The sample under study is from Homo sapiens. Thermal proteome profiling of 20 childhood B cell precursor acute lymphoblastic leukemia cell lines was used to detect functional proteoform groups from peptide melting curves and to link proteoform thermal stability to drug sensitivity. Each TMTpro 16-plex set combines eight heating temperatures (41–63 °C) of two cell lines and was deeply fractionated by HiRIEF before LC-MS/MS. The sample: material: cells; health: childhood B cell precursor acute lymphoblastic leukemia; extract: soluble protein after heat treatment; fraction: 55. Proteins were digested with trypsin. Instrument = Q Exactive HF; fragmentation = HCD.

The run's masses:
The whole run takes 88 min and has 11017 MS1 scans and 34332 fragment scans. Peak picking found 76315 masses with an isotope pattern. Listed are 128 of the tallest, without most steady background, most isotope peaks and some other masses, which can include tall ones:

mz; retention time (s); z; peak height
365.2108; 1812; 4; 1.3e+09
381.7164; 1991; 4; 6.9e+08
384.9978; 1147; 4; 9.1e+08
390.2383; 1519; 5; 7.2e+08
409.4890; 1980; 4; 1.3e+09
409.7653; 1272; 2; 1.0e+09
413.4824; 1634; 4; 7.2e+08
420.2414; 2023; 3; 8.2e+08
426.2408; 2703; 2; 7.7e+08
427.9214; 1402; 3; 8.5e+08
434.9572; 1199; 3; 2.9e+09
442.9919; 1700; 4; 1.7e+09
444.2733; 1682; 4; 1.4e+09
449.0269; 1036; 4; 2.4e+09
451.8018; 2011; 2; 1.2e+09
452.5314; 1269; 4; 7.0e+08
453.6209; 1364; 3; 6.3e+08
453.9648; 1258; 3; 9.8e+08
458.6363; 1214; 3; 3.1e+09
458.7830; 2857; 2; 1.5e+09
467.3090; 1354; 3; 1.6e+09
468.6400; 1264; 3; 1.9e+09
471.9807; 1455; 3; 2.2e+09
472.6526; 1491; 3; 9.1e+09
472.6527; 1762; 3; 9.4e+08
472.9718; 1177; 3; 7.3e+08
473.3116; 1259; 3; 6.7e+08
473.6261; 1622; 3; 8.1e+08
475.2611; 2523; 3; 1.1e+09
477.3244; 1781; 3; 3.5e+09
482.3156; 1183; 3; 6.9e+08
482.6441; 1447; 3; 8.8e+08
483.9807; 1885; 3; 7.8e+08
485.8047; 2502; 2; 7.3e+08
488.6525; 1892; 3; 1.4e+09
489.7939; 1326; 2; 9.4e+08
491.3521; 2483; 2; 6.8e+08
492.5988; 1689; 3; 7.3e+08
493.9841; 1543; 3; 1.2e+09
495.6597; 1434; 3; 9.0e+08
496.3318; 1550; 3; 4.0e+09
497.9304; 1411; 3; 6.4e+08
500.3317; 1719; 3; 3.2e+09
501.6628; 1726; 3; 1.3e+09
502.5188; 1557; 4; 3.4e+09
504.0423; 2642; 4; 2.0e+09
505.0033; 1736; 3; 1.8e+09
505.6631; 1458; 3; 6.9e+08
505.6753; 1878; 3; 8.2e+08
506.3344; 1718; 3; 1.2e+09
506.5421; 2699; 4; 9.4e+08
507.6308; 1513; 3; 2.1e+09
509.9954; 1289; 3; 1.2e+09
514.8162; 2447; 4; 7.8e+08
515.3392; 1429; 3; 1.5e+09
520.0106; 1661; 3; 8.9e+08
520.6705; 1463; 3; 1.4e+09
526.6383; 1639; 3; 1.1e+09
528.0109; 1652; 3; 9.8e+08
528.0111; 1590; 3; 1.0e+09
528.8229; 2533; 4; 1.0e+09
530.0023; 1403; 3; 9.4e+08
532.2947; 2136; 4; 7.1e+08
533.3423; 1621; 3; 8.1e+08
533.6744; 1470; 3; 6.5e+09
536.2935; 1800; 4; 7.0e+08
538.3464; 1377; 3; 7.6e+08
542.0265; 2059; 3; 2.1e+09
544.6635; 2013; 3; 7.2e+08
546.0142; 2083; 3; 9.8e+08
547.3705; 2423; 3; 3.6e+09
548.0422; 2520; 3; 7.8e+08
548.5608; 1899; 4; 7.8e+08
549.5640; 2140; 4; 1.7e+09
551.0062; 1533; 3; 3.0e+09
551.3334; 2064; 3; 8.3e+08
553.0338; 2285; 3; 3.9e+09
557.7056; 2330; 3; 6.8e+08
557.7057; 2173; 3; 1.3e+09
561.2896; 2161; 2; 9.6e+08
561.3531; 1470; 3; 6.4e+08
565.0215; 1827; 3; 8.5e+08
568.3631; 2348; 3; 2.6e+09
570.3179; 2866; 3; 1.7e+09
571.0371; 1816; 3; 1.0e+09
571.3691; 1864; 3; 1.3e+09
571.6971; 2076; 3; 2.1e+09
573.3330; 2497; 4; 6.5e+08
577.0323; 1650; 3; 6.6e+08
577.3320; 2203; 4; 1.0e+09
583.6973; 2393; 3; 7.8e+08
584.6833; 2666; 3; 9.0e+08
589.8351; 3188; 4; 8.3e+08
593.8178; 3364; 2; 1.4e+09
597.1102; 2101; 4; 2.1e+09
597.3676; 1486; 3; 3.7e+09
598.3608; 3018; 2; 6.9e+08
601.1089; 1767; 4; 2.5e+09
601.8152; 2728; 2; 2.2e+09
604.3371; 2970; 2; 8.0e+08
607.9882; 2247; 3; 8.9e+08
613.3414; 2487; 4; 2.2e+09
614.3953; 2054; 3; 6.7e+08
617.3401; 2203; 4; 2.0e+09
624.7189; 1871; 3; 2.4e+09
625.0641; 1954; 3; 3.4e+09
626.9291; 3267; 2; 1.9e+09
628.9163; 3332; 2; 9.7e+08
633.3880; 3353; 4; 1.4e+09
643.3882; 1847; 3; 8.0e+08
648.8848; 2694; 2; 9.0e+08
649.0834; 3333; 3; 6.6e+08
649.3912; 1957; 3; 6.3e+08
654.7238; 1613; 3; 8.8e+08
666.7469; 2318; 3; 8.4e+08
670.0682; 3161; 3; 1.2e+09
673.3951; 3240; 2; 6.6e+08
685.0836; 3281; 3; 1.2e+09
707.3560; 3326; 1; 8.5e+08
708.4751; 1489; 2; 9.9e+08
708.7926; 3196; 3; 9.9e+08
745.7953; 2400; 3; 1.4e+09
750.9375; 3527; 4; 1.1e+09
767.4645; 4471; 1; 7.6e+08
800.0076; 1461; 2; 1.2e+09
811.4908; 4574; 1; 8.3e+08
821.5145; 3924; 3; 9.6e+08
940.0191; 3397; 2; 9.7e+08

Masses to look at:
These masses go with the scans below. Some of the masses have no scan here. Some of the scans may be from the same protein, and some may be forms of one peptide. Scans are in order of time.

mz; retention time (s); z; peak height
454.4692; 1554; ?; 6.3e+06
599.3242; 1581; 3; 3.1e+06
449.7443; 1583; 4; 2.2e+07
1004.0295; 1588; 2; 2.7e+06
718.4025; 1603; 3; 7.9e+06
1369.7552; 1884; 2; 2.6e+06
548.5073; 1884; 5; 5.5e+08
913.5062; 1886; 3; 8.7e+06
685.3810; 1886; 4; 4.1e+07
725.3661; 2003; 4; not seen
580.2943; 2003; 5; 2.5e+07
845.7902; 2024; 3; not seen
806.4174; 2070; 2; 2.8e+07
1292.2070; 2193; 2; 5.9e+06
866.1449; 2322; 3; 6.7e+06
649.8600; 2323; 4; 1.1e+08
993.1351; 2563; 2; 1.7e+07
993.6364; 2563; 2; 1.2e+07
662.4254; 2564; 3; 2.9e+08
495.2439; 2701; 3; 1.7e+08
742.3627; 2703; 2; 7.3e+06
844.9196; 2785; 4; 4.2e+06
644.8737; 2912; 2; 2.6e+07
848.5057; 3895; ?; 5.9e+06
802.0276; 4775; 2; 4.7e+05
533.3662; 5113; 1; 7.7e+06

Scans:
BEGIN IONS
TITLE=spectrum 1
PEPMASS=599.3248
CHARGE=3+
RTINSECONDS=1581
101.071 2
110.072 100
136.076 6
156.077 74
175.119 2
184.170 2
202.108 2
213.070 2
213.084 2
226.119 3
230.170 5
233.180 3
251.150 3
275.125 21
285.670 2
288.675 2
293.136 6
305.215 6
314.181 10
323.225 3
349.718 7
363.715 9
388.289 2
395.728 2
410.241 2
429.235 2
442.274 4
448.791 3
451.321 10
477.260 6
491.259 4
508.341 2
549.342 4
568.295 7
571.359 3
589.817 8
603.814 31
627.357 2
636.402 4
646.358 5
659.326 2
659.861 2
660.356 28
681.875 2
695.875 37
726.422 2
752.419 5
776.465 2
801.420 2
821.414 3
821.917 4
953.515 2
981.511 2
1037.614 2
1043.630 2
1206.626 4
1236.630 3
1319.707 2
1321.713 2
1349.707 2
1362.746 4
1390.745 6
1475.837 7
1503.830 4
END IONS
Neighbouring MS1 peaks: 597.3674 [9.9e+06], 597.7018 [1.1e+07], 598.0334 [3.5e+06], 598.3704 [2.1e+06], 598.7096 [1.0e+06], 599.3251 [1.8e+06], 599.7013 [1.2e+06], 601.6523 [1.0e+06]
Peptide call: [+304.2071]-RDQNYPGAIAIHH, 0.99
Protein: Protease 1 (P15636, Achromobacter lyticus), a common contaminant
Fragment ions:
y1	156.077
y2	293.136
y4	477.260
b2 2+	288.675
b5	981.511
b5 2+	491.259
b7 2+	568.295
b8	1206.626
b8 2+	603.814
b9	1319.707
b9 2+	660.356
b10	1390.745
b10 2+	695.875
b11	1503.830
b11 2+	752.419
y2-H2O	275.125
y12-H2O 2+	659.326
b4-NH3	801.420
a5	953.515
a10	1362.746
a11	1475.837
internal-PGA	226.119
internal-IH	251.150
internal-PGAIA	410.241
imm(Q)	101.071
imm(H)	110.072
imm(Y)	136.076
cleaved tag	305.215

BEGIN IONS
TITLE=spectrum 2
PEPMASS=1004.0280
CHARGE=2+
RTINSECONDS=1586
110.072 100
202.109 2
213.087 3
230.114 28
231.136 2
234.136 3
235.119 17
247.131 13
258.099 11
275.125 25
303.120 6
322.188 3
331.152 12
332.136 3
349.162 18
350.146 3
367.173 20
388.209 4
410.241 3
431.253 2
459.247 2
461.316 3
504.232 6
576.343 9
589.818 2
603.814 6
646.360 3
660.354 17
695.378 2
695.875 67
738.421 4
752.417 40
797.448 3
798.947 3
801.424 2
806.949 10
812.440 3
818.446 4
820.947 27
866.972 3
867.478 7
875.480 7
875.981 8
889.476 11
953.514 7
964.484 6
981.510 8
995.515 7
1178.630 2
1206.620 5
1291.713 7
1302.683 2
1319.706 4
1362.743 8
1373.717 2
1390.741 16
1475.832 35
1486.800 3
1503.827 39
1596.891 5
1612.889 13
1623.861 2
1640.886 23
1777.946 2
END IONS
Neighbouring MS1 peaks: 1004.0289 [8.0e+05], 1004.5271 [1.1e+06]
Against scan 1, this peptide measures about 211.09 Da heavier. The peaks in common include that scan's b8, b8 2+, b9, b9 2+, b10, b10 2+, b11 and b11 2+. Moved by the same mass: that scan's y1 to 367.173 (y3 here), y2 to 504.232 (y4 here).
Peptide call: [+304.2071]-RDQNYPGAIAIHHPN, 0.99
Protein: Protease 1 (P15636, Achromobacter lyticus), a common contaminant
Fragment ions:
y2	230.114
y3	367.173
y4	504.232
b1	461.316
b2	576.343
b4	818.446
b5	981.510
b8	1206.620
b8 2+	603.814
b9	1319.706
b9 2+	660.354
b10	1390.741
b10 2+	695.875
b11	1503.827
b11 2+	752.417
b12	1640.886
b12 2+	820.947
b13	1777.946
b13 2+	889.476
y2-NH3	213.087
y3-H2O	349.162
y3-NH3	350.146
b5-NH3	964.484
b9-NH3	1302.683
b10-NH3	1373.717
b11-NH3	1486.800
b12-NH3	1623.861
b12-NH3 2+	812.440
a5	953.514
a8	1178.630
a9	1291.713
a10	1362.743
a11	1475.832
a12	1612.889
precursor-NH3 2+	995.515
internal-HP	235.119
internal-HH-CO	247.131
internal-HH	275.125
internal-AIH	322.188
internal-IHH	388.209
internal-PGAIA	410.241
internal-AIHH	459.247
imm(H)	110.072

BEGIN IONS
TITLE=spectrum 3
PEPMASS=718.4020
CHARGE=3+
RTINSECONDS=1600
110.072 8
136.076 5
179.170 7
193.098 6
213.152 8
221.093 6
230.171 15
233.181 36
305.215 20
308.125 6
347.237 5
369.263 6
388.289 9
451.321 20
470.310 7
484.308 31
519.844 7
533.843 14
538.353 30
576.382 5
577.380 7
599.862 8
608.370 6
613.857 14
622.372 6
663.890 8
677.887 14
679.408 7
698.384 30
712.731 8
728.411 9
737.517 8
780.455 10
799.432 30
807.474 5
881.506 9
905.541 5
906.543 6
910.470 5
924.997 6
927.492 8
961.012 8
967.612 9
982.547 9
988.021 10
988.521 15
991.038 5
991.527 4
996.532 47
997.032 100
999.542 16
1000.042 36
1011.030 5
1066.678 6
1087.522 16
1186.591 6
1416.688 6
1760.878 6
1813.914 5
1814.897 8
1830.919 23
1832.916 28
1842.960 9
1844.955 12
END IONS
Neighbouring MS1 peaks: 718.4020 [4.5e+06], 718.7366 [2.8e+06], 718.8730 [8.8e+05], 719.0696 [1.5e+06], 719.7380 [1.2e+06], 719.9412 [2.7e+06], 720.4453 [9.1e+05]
Peptide call: [+304.2071]-K[+304.2071]TEVC[+57.0215]QTC[+57.0215]SK[+304.2071], 0.99
Protein: Pre-mRNA-splicing factor RBM22 (RBM22, Q9NW64)
Fragment ions:
y1	451.321
y2	538.353
y3	698.384
y4	799.432
y5	927.492
y6	1087.522
y7	1186.591
y9	1416.688
b1	737.517
b1 2+	369.263
b3	967.612
b3 2+	484.308
b4	1066.678
b4 2+	533.843
b5 2+	613.857
b6 2+	677.887
b7 2+	728.411
y5-NH3	910.470
precursor-NH3 3+	712.731
cleaved tag	305.215

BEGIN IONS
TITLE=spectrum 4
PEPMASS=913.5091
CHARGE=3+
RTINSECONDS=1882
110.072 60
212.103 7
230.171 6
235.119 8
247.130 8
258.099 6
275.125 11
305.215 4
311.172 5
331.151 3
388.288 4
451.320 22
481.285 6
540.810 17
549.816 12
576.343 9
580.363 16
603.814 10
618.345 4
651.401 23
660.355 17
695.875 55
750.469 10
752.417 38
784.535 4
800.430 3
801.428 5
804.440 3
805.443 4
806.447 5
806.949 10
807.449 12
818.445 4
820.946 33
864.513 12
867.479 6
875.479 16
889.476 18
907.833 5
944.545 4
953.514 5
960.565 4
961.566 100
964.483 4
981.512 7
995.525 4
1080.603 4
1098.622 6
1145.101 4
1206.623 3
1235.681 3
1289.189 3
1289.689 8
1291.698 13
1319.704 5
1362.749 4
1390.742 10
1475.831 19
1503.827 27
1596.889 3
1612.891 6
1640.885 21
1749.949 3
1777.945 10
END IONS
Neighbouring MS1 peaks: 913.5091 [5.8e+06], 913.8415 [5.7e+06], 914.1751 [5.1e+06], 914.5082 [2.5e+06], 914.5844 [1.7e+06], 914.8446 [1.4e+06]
Compared with scan 2, the neutral mass is about 731.46 Da heavier. The peaks in common include scan 2's b10, b10 2+, b11, b11 2+, b12, b12 2+, b13 and b13 2+. Moved by the same mass: scan 2's y2 to 961.566 (y6 here), y3 to 1098.622 (y7 here), y4 to 1235.681 (y8 here).
Peptide call: [+304.2071]-RDQNYPGAIAIHHPNVAEK[+304.2071], 0.99
Protein: Protease 1 (P15636, Achromobacter lyticus), a common contaminant
Fragment ions:
y1	451.320
y2	580.363
y3	651.401
y4	750.469
y5	864.513
y6	961.566
y6 2+	481.285
y7	1098.622
y7 2+	549.816
y8	1235.681
y8 2+	618.345
b2	576.343
b4	818.445
b5	981.512
b8	1206.623
b8 2+	603.814
b9	1319.704
b9 2+	660.355
b10	1390.742
b10 2+	695.875
b11	1503.827
b11 2+	752.417
b12	1640.885
b12 2+	820.946
b13	1777.945
b13 2+	889.476
y6-NH3	944.545
y7-H2O 2+	540.810
b4-H2O	800.430
b5-NH3	964.483
a5	953.514
a10	1362.749
a11	1475.831
a12	1612.891
a13	1749.949
precursor-NH3 3+	907.833
internal-PN	212.103
internal-HP	235.119
internal-HH-CO	247.130
internal-HH	275.125
internal-PNV	311.172
imm(H)	110.072
cleaved tag	305.215

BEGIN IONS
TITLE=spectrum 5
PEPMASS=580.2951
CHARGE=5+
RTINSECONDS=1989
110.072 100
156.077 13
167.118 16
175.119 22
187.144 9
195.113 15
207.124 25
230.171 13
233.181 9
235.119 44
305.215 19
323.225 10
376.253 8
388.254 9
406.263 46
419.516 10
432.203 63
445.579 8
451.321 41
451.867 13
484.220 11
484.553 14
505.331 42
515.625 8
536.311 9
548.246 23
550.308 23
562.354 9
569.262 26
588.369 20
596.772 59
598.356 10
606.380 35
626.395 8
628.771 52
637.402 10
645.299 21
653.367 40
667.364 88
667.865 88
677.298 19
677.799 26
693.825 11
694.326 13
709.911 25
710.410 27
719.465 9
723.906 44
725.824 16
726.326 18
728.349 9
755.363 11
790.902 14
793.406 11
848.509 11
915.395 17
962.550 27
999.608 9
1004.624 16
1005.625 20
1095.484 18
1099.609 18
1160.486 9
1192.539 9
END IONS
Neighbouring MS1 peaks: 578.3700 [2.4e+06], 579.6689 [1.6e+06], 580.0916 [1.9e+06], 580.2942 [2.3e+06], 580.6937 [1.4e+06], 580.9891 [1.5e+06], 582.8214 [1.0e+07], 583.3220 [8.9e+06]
Peptide call: [+304.2071]-TVTIENHPHLPPPPM[+15.9949]C[+57.0215]SVHPC[+57.0215]R selected as M+1, 0.98
Protein: Ubiquitin-like-conjugating enzyme ATG3 (ATG3, Q9NT62)
Fragment ions:
y1	175.119
y3	432.203
y4	569.262
y6	755.363
y7	915.395
y10 2+	628.771
y10 3+	419.516
y11 2+	677.298
y11 3+	451.867
y12 2+	725.824
y12 3+	484.220
b1	406.263
b2	505.331
b3	606.380
b4	719.465
b5	848.509
b6	962.550
b7	1099.609
b7 2+	550.308
b9 2+	667.364
b10 2+	723.906
y9-CH4SO	1095.484
y10-CH4SO	1192.539
y10-CH4SO 2+	596.772
y11-CH4SO 2+	645.299
y12-CH4SO 2+	693.825
b3-H2O	588.369
internal-PP-CO	167.118
internal-PP	195.113
internal-HP-CO	207.124
internal-HP	235.119
imm(H)	110.072
cleaved tag	305.215
y12 3+ iso1	484.553
b9 2+ iso1	667.865
y11 2+ iso1	677.799
y12-CH4SO 2+ iso1	694.326
y12 2+ iso1	726.326

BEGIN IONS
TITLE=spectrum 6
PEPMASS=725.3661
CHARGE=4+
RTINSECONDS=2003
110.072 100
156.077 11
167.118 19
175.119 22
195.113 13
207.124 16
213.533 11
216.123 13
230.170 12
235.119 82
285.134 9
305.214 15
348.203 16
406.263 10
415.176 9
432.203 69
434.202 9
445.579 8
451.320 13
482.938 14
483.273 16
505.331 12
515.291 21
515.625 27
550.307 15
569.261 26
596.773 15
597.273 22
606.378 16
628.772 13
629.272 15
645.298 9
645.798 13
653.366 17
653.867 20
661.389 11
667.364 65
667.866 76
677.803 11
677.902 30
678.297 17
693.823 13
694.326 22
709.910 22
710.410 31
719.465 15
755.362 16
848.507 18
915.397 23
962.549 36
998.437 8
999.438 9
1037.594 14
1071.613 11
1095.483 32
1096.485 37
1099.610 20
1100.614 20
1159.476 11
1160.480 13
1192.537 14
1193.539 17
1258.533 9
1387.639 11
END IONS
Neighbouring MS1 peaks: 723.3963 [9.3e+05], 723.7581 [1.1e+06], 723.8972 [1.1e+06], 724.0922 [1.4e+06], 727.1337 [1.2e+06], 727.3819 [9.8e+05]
Peptide call: [+304.2071]-TVTIENHPHLPPPPM[+15.9949]C[+57.0215]SVHPC[+57.0215]R selected as M+2, 0.98
Protein: Ubiquitin-like-conjugating enzyme ATG3 (ATG3, Q9NT62)
Fragment ions:
y1	175.119
y3	432.203
y4	569.261
y4 2+	285.134
y6	755.362
y7	915.397
y9	1159.476
y10 2+	628.772
b1	406.263
b2	505.331
b3	606.378
b4	719.465
b5	848.507
b6	962.549
b7	1099.610
b7 2+	550.307
b9 2+	667.364
b10 3+	482.938
b11 3+	515.291
y3-NH3	415.176
y8-CH4SO	998.437
y9-CH4SO	1095.483
y10-CH4SO	1192.537
y10-CH4SO 2+	596.773
a7	1071.613
internal-PHL	348.203
imm(H)	110.072
cleaved tag	305.214
b10 3+ iso1	483.273
b11 3+ iso1	515.625
y10-CH4SO 2+ iso1	597.273
y10 2+ iso1	629.272
b9 2+ iso1	667.866
y8-CH4SO iso1	999.438
y9-CH4SO iso1	1096.485
b7 iso1	1100.614
y9 iso1	1160.480
y10-CH4SO iso1	1193.539

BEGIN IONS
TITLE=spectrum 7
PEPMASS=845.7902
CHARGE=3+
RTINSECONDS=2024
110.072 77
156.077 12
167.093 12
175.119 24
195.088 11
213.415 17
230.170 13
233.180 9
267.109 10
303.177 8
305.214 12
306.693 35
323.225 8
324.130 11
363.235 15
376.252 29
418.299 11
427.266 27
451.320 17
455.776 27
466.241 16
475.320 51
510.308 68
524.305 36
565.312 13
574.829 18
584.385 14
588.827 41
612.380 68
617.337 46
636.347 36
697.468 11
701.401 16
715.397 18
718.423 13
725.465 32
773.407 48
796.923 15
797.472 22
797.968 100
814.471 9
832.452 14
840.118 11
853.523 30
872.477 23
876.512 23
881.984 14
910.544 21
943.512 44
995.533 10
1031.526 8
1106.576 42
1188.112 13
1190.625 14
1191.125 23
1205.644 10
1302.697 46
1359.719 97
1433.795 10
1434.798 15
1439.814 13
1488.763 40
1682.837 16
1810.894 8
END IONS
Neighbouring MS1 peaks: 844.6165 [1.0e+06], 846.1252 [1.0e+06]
Peptide call: [+304.2071]-AVHLQGHEGPVYAVHAVYQR, 0.99
Protein: Elongator complex protein 2 (ELP2, Q6IA86)
Fragment ions:
y1	175.119
y2	303.177
y3	466.241
y4	565.312
y5	636.347
y6	773.407
y7	872.477
y8	943.512
y9	1106.576
y10	1205.644
y11	1302.697
y12	1359.719
y13	1488.763
y15	1682.837
y16	1810.894
b1	376.252
b2	475.320
b3	612.380
b3 2+	306.693
b4	725.465
b4 2+	363.235
b5	853.523
b5 2+	427.266
b6	910.544
b6 2+	455.776
b7 2+	524.305
b8 2+	588.827
b9 2+	617.337
b11 2+	715.397
b12 2+	796.923
b13 2+	832.452
b14 2+	881.984
a3	584.385
a4	697.468
precursor-NH3 3+	840.118
internal-GH-CO	167.093
internal-GH	195.088
internal-HE	267.109
internal-GHE	324.130
imm(H)	110.072
cleaved tag	305.214

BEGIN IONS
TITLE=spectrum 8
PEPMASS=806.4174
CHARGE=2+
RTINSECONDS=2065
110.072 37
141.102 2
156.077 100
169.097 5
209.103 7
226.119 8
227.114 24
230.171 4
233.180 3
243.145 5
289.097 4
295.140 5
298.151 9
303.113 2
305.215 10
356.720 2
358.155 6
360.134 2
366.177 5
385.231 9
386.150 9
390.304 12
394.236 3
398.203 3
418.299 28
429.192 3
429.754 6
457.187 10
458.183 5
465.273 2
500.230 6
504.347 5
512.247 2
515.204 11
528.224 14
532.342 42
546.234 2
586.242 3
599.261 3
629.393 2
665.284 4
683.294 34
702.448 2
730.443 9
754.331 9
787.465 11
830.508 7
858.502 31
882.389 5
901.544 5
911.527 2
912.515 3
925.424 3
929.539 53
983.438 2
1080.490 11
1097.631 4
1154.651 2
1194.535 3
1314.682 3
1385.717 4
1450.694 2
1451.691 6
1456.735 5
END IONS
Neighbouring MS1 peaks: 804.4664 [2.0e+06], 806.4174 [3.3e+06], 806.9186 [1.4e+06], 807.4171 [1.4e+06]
Peptide call: [+304.2071]-LNPTGAAPAGC[+57.0215]AAH, 0.99
Protein: Rab9 effector protein with kelch motifs (RABEPK, Q7Z6M1)
Fragment ions:
y1	156.077
y2	227.114
y3	298.151
y4	458.183
y5	515.204
y6	586.242
y7	683.294
y8	754.331
y10	882.389
y11	983.438
y12	1080.490
y13	1194.535
b1	418.299
b2	532.342
b3	629.393
b4	730.443
b5	787.465
b6	858.502
b7	929.539
b9	1097.631
b10	1154.651
b11	1314.682
b12	1385.717
y2-H2O	209.103
b7-H2O	911.527
b7-NH3	912.515
a1	390.304
a2	504.347
a4	702.448
a6	830.508
a7	901.544
internal-AP-CO	141.102
internal-AP	169.097
internal-PAG	226.119
internal-AGC[+57.0215]	289.097
internal-C[+57.0215]AA	303.113
internal-AGC[+57.0215]A	360.134
internal-PAGC[+57.0215]	386.150
internal-PTGAA	398.203
internal-PAGC[+57.0215]A	457.187
internal-PAGC[+57.0215]AA	528.224
imm(H)	110.072
cleaved tag	305.215

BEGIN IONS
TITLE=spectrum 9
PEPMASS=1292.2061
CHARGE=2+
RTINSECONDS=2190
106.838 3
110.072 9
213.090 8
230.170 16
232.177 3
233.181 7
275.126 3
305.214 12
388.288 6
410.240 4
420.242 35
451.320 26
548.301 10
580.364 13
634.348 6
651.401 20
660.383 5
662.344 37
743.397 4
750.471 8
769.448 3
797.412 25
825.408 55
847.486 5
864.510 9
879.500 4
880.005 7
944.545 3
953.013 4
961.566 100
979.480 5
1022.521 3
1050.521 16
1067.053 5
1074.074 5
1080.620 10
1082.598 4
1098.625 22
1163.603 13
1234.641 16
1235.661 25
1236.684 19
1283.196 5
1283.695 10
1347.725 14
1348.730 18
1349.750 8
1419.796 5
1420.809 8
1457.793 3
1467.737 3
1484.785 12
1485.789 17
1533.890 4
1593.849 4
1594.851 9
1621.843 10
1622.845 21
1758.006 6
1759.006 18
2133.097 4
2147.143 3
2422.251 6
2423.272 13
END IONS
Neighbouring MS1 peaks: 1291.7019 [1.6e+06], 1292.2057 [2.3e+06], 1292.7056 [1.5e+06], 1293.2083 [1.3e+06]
Peptide call: [+304.2071]-DQNYPGAIAIHHPNVAEK[+304.2071] selected as M+1, 0.85
Protein: Protease 1 (P15636, Achromobacter lyticus), a common contaminant
Fragment ions:
y1	451.320
y2	580.364
y3	651.401
y4	750.471
y5	864.510
y6	961.566
y7	1098.625
y10	1419.796
y14	1758.006
y14 2+	879.500
b1	420.242
b2	548.301
b3	662.344
b4	825.408
b6	979.480
b7	1050.521
b8	1163.603
b9	1234.641
b10	1347.725
b11	1484.785
b12	1621.843
y5-NH3	847.486
y6-NH3	944.545
y7-H2O	1080.620
a3	634.348
a4	797.412
a7	1022.521
a12	1593.849
precursor-NH3 2+	1283.196
internal-HH	275.126
internal-PGAIA	410.240
imm(H)	110.072
cleaved tag	305.214
y14 2+ iso1	880.005
precursor-NH3 2+ iso1	1283.695
b10 iso1	1348.730
y10 iso1	1420.809
b11 iso1	1485.789
a12 iso1	1594.851
b12 iso1	1622.845
y14 iso1	1759.006

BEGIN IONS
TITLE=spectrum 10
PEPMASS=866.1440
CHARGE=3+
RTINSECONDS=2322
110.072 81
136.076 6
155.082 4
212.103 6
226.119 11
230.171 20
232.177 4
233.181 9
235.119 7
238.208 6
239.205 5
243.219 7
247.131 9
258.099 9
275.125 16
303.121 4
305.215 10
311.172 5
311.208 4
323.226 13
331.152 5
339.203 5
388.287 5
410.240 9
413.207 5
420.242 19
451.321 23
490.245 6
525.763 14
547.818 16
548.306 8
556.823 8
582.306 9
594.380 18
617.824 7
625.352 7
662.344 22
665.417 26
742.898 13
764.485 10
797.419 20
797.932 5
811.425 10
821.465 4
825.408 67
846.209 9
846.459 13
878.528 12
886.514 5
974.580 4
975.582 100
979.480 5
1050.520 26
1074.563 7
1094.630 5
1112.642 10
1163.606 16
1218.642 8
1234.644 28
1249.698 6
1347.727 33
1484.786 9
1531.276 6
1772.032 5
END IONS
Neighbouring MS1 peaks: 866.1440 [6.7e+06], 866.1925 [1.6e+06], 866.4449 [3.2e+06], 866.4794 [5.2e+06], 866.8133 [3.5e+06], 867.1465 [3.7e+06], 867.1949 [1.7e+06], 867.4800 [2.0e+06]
Peptide call: [+304.2071]-DQNYPGAIAIHHPNVAE[+14.0157]K[+304.2071], 0.90
Protein: Protease 1 (P15636, Achromobacter lyticus), a common contaminant
Fragment ions:
y1	451.321
y2	594.380
y3	665.417
y4	764.485
y5	878.528
y6	975.582
y7	1112.642
y7 2+	556.823
y8	1249.698
y8 2+	625.352
y14	1772.032
y14 2+	886.514
b1	420.242
b2	548.306
b3	662.344
b4	825.408
b6	979.480
b7	1050.520
b8	1163.606
b9	1234.644
b10	1347.727
b11	1484.786
b11 2+	742.898
b12 2+	811.425
y7-H2O	1094.630
y7-H2O 2+	547.818
internal-PG	155.082
internal-PN	212.103
internal-PGA	226.119
internal-HP	235.119
internal-HH-CO	247.131
internal-HH	275.125
internal-PNV	311.172
internal-PGAI	339.203
internal-PGAIA	410.240
imm(H)	110.072
imm(Y)	136.076
cleaved tag	305.215

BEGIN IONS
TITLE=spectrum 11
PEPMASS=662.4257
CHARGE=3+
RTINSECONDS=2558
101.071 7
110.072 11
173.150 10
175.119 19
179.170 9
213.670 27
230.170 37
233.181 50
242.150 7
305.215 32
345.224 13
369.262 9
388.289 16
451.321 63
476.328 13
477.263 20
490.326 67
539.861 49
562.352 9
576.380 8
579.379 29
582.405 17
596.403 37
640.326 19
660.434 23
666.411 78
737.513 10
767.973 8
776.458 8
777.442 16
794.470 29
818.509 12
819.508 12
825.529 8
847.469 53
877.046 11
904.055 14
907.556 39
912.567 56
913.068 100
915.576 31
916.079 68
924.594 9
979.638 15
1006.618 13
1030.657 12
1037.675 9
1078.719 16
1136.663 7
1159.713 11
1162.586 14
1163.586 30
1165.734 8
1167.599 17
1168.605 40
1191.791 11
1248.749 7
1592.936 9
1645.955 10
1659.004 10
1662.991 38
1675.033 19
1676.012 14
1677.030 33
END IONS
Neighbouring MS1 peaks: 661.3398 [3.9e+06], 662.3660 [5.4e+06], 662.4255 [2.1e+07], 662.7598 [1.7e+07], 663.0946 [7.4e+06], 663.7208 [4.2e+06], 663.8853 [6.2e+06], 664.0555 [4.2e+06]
Peptide call: [+304.2071]-K[+304.2071]LEVLQSQK[+304.2071], 0.99
Protein: Tyrosine-protein phosphatase non-receptor type 6 (PTPN6, P29350)
Fragment ions:
y1	451.321
y2	579.379
y3	666.411
y4	794.470
y5	907.556
y6	1006.618
y8	1248.749
b1	737.513
b1 2+	369.262
b3	979.638
b3 2+	490.326
b4	1078.719
b4 2+	539.861
b5	1191.791
b5 2+	596.403
b6 2+	660.434
b8 2+	767.973
y2-NH3	562.352
y4-H2O	776.458
y4-NH3	777.442
imm(Q)	101.071
cleaved tag	305.215

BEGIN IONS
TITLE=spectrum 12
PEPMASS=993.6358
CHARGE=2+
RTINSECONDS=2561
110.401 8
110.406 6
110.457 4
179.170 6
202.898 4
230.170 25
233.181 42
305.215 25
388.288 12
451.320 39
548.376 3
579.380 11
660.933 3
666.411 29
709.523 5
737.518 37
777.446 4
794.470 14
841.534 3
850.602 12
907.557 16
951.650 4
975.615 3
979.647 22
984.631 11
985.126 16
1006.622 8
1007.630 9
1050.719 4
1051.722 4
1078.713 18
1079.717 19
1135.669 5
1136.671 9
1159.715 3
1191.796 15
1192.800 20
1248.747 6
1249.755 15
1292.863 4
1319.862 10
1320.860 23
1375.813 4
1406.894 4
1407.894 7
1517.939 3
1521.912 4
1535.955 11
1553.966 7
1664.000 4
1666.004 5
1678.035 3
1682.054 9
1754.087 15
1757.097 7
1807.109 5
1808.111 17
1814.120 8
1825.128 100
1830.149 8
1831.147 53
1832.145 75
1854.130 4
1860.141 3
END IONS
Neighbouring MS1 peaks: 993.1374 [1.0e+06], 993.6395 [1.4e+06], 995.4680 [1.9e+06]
Peptide call: [+304.2071]-K[+304.2071]LEVLQSQK[+304.2071] selected as M+1, 0.99
Protein: Tyrosine-protein phosphatase non-receptor type 6 (PTPN6, P29350)
Fragment ions:
y1	451.320
y2	579.380
y3	666.411
y4	794.470
y5	907.557
y6	1006.622
y7	1135.669
y8	1248.747
b1	737.518
b2	850.602
b3	979.647
b4	1078.713
b5	1191.796
b6	1319.862
b7	1406.894
y4-NH3	777.446
a1	709.523
a3	951.650
a4	1050.719
precursor-NH3 2+	984.631
cleaved tag	305.215
precursor-NH3 2+ iso1	985.126
y6 iso1	1007.630
a4 iso1	1051.722
b4 iso1	1079.717
y7 iso1	1136.671
b5 iso1	1192.800
y8 iso1	1249.755
b6 iso1	1320.860
b7 iso1	1407.894

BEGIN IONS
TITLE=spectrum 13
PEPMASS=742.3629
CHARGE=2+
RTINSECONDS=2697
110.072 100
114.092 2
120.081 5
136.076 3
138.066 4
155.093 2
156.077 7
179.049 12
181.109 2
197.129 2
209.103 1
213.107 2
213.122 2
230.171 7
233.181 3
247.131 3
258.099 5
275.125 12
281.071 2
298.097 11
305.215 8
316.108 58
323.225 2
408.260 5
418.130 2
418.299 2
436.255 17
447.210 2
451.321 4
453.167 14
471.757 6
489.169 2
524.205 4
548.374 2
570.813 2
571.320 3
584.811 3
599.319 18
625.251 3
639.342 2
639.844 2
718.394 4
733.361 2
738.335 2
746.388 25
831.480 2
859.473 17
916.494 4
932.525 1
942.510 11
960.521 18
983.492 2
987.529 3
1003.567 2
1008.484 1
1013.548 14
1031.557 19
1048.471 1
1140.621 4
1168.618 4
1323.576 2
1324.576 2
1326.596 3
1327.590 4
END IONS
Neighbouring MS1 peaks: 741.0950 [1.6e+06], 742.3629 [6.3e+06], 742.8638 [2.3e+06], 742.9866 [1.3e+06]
Peptide call: [+304.2071]-MYFLTAHHC[+57.0215], 0.99
Protein: Protease 1 (P15636, Achromobacter lyticus), a common contaminant
Fragment ions:
y1	179.049
y2	316.108
y3	453.167
y4	524.205
y5	625.251
y6	738.335
y8	1048.471
b1	436.255
b2	599.319
b3	746.388
b4	859.473
b5	960.521
b6	1031.557
b7	1168.618
b7 2+	584.811
y2-H2O	298.097
b5-H2O	942.510
b6-H2O	1013.548
a1	408.260
a2	571.320
a3	718.394
a4	831.480
a5	932.525
a6	1003.567
a7	1140.621
precursor-H2O 2+	733.361
internal-AH-CO	181.109
internal-AH	209.103
internal-HH-CO	247.131
internal-HH	275.125
internal-TAHH	447.210
imm(H)	110.072
imm(F)	120.081
imm(Y)	136.076
cleaved tag	305.215

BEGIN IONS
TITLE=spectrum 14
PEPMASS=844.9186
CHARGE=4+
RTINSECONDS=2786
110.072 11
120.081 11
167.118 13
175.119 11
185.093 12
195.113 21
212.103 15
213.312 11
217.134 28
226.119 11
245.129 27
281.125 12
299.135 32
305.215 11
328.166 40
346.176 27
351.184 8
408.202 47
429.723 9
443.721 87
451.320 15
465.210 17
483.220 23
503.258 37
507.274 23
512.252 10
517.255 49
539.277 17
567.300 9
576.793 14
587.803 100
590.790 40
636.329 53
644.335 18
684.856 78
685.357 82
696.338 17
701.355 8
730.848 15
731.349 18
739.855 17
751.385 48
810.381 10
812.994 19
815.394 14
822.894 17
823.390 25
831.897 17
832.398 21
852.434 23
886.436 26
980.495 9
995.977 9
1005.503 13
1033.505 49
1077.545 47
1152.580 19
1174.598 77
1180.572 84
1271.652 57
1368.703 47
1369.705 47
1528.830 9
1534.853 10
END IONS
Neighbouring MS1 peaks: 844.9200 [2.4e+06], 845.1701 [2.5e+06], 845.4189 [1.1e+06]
Peptide call: [+304.2071]-SDHGNAFFPNSPSPFTPPPPQTPSPHGTR selected as M+1, 0.99
Protein: Son of sevenless homolog 1 (SOS1, Q07889)
Fragment ions:
y1	175.119
y5	567.300
y7	751.385
y8	852.434
y9	980.495
y10	1077.545
y10 2+	539.277
y11	1174.598
y11 2+	587.803
y12	1271.652
y12 2+	636.329
y13	1368.703
y13 2+	684.856
b2	507.274
b3	644.335
b4	701.355
b4 2+	351.184
b5	815.394
b5 2+	408.202
b6	886.436
b6 2+	443.721
b7	1033.505
b7 2+	517.255
b8	1180.572
b8 2+	590.790
b10 2+	696.338
b11 2+	739.855
b13 2+	831.897
b11-H2O 2+	730.848
b13-H2O 2+	822.894
b13-NH3 2+	823.390
b16-NH3 2+	995.977
a7	1005.503
a8	1152.580
internal-PP-CO	167.118
internal-SP	185.093
internal-PP	195.113
internal-PN	212.103
internal-FP-CO	217.134
internal-PQ	226.119
internal-FP	245.129
internal-PNS-H2O	281.125
internal-PNS	299.135
internal-PFT-H2O	328.166
internal-PFT	346.176
internal-PNSPS	483.220
imm(H)	110.072
imm(F)	120.081
cleaved tag	305.215
y13 2+ iso1	685.357
b11-H2O 2+ iso1	731.349
b13 2+ iso1	832.398
y13 iso1	1369.705

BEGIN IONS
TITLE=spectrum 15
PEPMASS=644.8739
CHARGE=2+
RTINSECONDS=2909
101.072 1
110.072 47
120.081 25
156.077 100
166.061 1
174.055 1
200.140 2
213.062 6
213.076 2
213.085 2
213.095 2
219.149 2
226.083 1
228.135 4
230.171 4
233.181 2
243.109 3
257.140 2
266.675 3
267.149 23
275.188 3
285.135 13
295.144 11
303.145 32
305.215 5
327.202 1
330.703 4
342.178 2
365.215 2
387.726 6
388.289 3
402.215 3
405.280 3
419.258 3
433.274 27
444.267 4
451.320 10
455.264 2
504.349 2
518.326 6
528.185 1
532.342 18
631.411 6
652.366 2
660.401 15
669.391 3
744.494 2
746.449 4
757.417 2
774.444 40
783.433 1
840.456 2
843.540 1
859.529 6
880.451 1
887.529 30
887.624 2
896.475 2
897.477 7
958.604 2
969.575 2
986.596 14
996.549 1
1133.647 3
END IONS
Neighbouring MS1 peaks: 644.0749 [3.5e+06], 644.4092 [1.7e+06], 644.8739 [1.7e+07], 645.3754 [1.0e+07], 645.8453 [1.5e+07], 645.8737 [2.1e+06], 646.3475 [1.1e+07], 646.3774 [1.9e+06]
Peptide call: [+304.2071]-QVQNLVFH, 0.99
Protein: Elongator complex protein 2 (ELP2, Q6IA86)
Fragment ions:
y1	156.077
y2	303.145
y3	402.215
b1	433.274
b2	532.342
b3	660.401
b4	774.444
b5	887.529
b6	986.596
y2-H2O	285.135
b4-NH3	757.417
b6-NH3	969.575
a1	405.280
a2	504.349
a4	746.449
a5	859.529
a6	958.604
internal-VQ-CO	200.140
internal-VQ	228.135
internal-QN	243.109
internal-NLV	327.202
internal-VQN	342.178
internal-VQNL	455.264
imm(Q)	101.072
imm(H)	110.072
imm(F)	120.081
cleaved tag	305.215

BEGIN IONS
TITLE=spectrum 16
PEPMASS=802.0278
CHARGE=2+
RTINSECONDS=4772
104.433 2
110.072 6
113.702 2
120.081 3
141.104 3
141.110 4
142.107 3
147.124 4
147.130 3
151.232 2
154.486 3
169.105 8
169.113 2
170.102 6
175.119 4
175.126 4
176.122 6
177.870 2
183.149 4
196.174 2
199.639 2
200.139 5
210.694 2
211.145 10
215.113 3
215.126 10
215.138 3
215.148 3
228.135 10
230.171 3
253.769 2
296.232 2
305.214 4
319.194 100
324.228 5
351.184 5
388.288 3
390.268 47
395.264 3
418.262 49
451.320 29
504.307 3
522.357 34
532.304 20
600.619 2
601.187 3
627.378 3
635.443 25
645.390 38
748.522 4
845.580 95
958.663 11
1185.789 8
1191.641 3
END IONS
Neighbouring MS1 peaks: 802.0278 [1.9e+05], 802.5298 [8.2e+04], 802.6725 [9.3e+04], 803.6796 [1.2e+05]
Peptide call: unassigned

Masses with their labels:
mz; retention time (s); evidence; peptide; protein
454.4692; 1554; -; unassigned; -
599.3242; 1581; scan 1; [+304.2071]-RDQNYPGAIAIHH; Protease 1 (P15636) of Achromobacter lyticus, a contaminant
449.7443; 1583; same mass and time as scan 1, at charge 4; [+304.2071]-RDQNYPGAIAIHH; Protease 1 (P15636) of Achromobacter lyticus, a contaminant
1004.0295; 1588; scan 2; [+304.2071]-RDQNYPGAIAIHHPN; Protease 1 (P15636) of Achromobacter lyticus, a contaminant
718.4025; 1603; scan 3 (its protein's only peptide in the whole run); [+304.2071]-K[+304.2071]TEVC[+57.0215]QTC[+57.0215]SK[+304.2071]; RBM22 (rests on one peptide)
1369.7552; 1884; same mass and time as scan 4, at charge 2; [+304.2071]-RDQNYPGAIAIHHPNVAEK[+304.2071]; Protease 1 (P15636) of Achromobacter lyticus, a contaminant
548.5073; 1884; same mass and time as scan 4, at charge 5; [+304.2071]-RDQNYPGAIAIHHPNVAEK[+304.2071]; Protease 1 (P15636) of Achromobacter lyticus, a contaminant
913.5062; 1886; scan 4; [+304.2071]-RDQNYPGAIAIHHPNVAEK[+304.2071]; Protease 1 (P15636) of Achromobacter lyticus, a contaminant
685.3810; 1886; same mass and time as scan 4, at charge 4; [+304.2071]-RDQNYPGAIAIHHPNVAEK[+304.2071]; Protease 1 (P15636) of Achromobacter lyticus, a contaminant
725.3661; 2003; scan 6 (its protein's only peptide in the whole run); [+304.2071]-TVTIENHPHLPPPPM[+15.9949]C[+57.0215]SVHPC[+57.0215]R selected as M+2; ATG3 (rests on one peptide)
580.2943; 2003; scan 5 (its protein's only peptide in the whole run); [+304.2071]-TVTIENHPHLPPPPM[+15.9949]C[+57.0215]SVHPC[+57.0215]R selected as M+1; ATG3 (rests on one peptide)
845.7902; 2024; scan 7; [+304.2071]-AVHLQGHEGPVYAVHAVYQR; ELP2
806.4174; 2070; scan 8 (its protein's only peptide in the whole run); [+304.2071]-LNPTGAAPAGC[+57.0215]AAH; RABEPK (rests on one peptide)
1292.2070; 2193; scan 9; [+304.2071]-DQNYPGAIAIHHPNVAEK[+304.2071] selected as M+1; Protease 1 (P15636) of Achromobacter lyticus, a contaminant
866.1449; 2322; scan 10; [+304.2071]-DQNYPGAIAIHHPNVAE[+14.0157]K[+304.2071]; Protease 1 (P15636) of Achromobacter lyticus, a contaminant
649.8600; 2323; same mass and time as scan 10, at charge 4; [+304.2071]-DQNYPGAIAIHHPNVAE[+14.0157]K[+304.2071]; Protease 1 (P15636) of Achromobacter lyticus, a contaminant
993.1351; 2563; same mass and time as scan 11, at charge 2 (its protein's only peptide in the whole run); [+304.2071]-K[+304.2071]LEVLQSQK[+304.2071]; PTPN6 (rests on one peptide)
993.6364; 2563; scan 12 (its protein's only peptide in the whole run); [+304.2071]-K[+304.2071]LEVLQSQK[+304.2071] selected as M+1; PTPN6 (rests on one peptide)
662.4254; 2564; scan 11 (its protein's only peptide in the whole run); [+304.2071]-K[+304.2071]LEVLQSQK[+304.2071]; PTPN6 (rests on one peptide)
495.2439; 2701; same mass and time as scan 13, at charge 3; [+304.2071]-MYFLTAHHC[+57.0215]; Protease 1 (P15636) of Achromobacter lyticus, a contaminant
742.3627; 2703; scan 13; [+304.2071]-MYFLTAHHC[+57.0215]; Protease 1 (P15636) of Achromobacter lyticus, a contaminant
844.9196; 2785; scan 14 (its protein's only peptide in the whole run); [+304.2071]-SDHGNAFFPNSPSPFTPPPPQTPSPHGTR selected as M+1; SOS1 (rests on one peptide)
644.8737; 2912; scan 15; [+304.2071]-QVQNLVFH; ELP2
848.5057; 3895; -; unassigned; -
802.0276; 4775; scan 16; unassigned; -
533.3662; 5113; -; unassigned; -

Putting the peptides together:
- Scans 1, 2, 4, 9, 10 and 13: 5 peptides of Protease 1 (P15636, Achromobacter lyticus), a common contaminant. These scans cover residues 255-263 and 342-360 of its 653 residues.
- Scans 7 and 15: 2 peptides of Elongator complex protein 2 (ELP2, Q6IA86). These scans cover residues 100-119 and 606-613 of its 826 residues.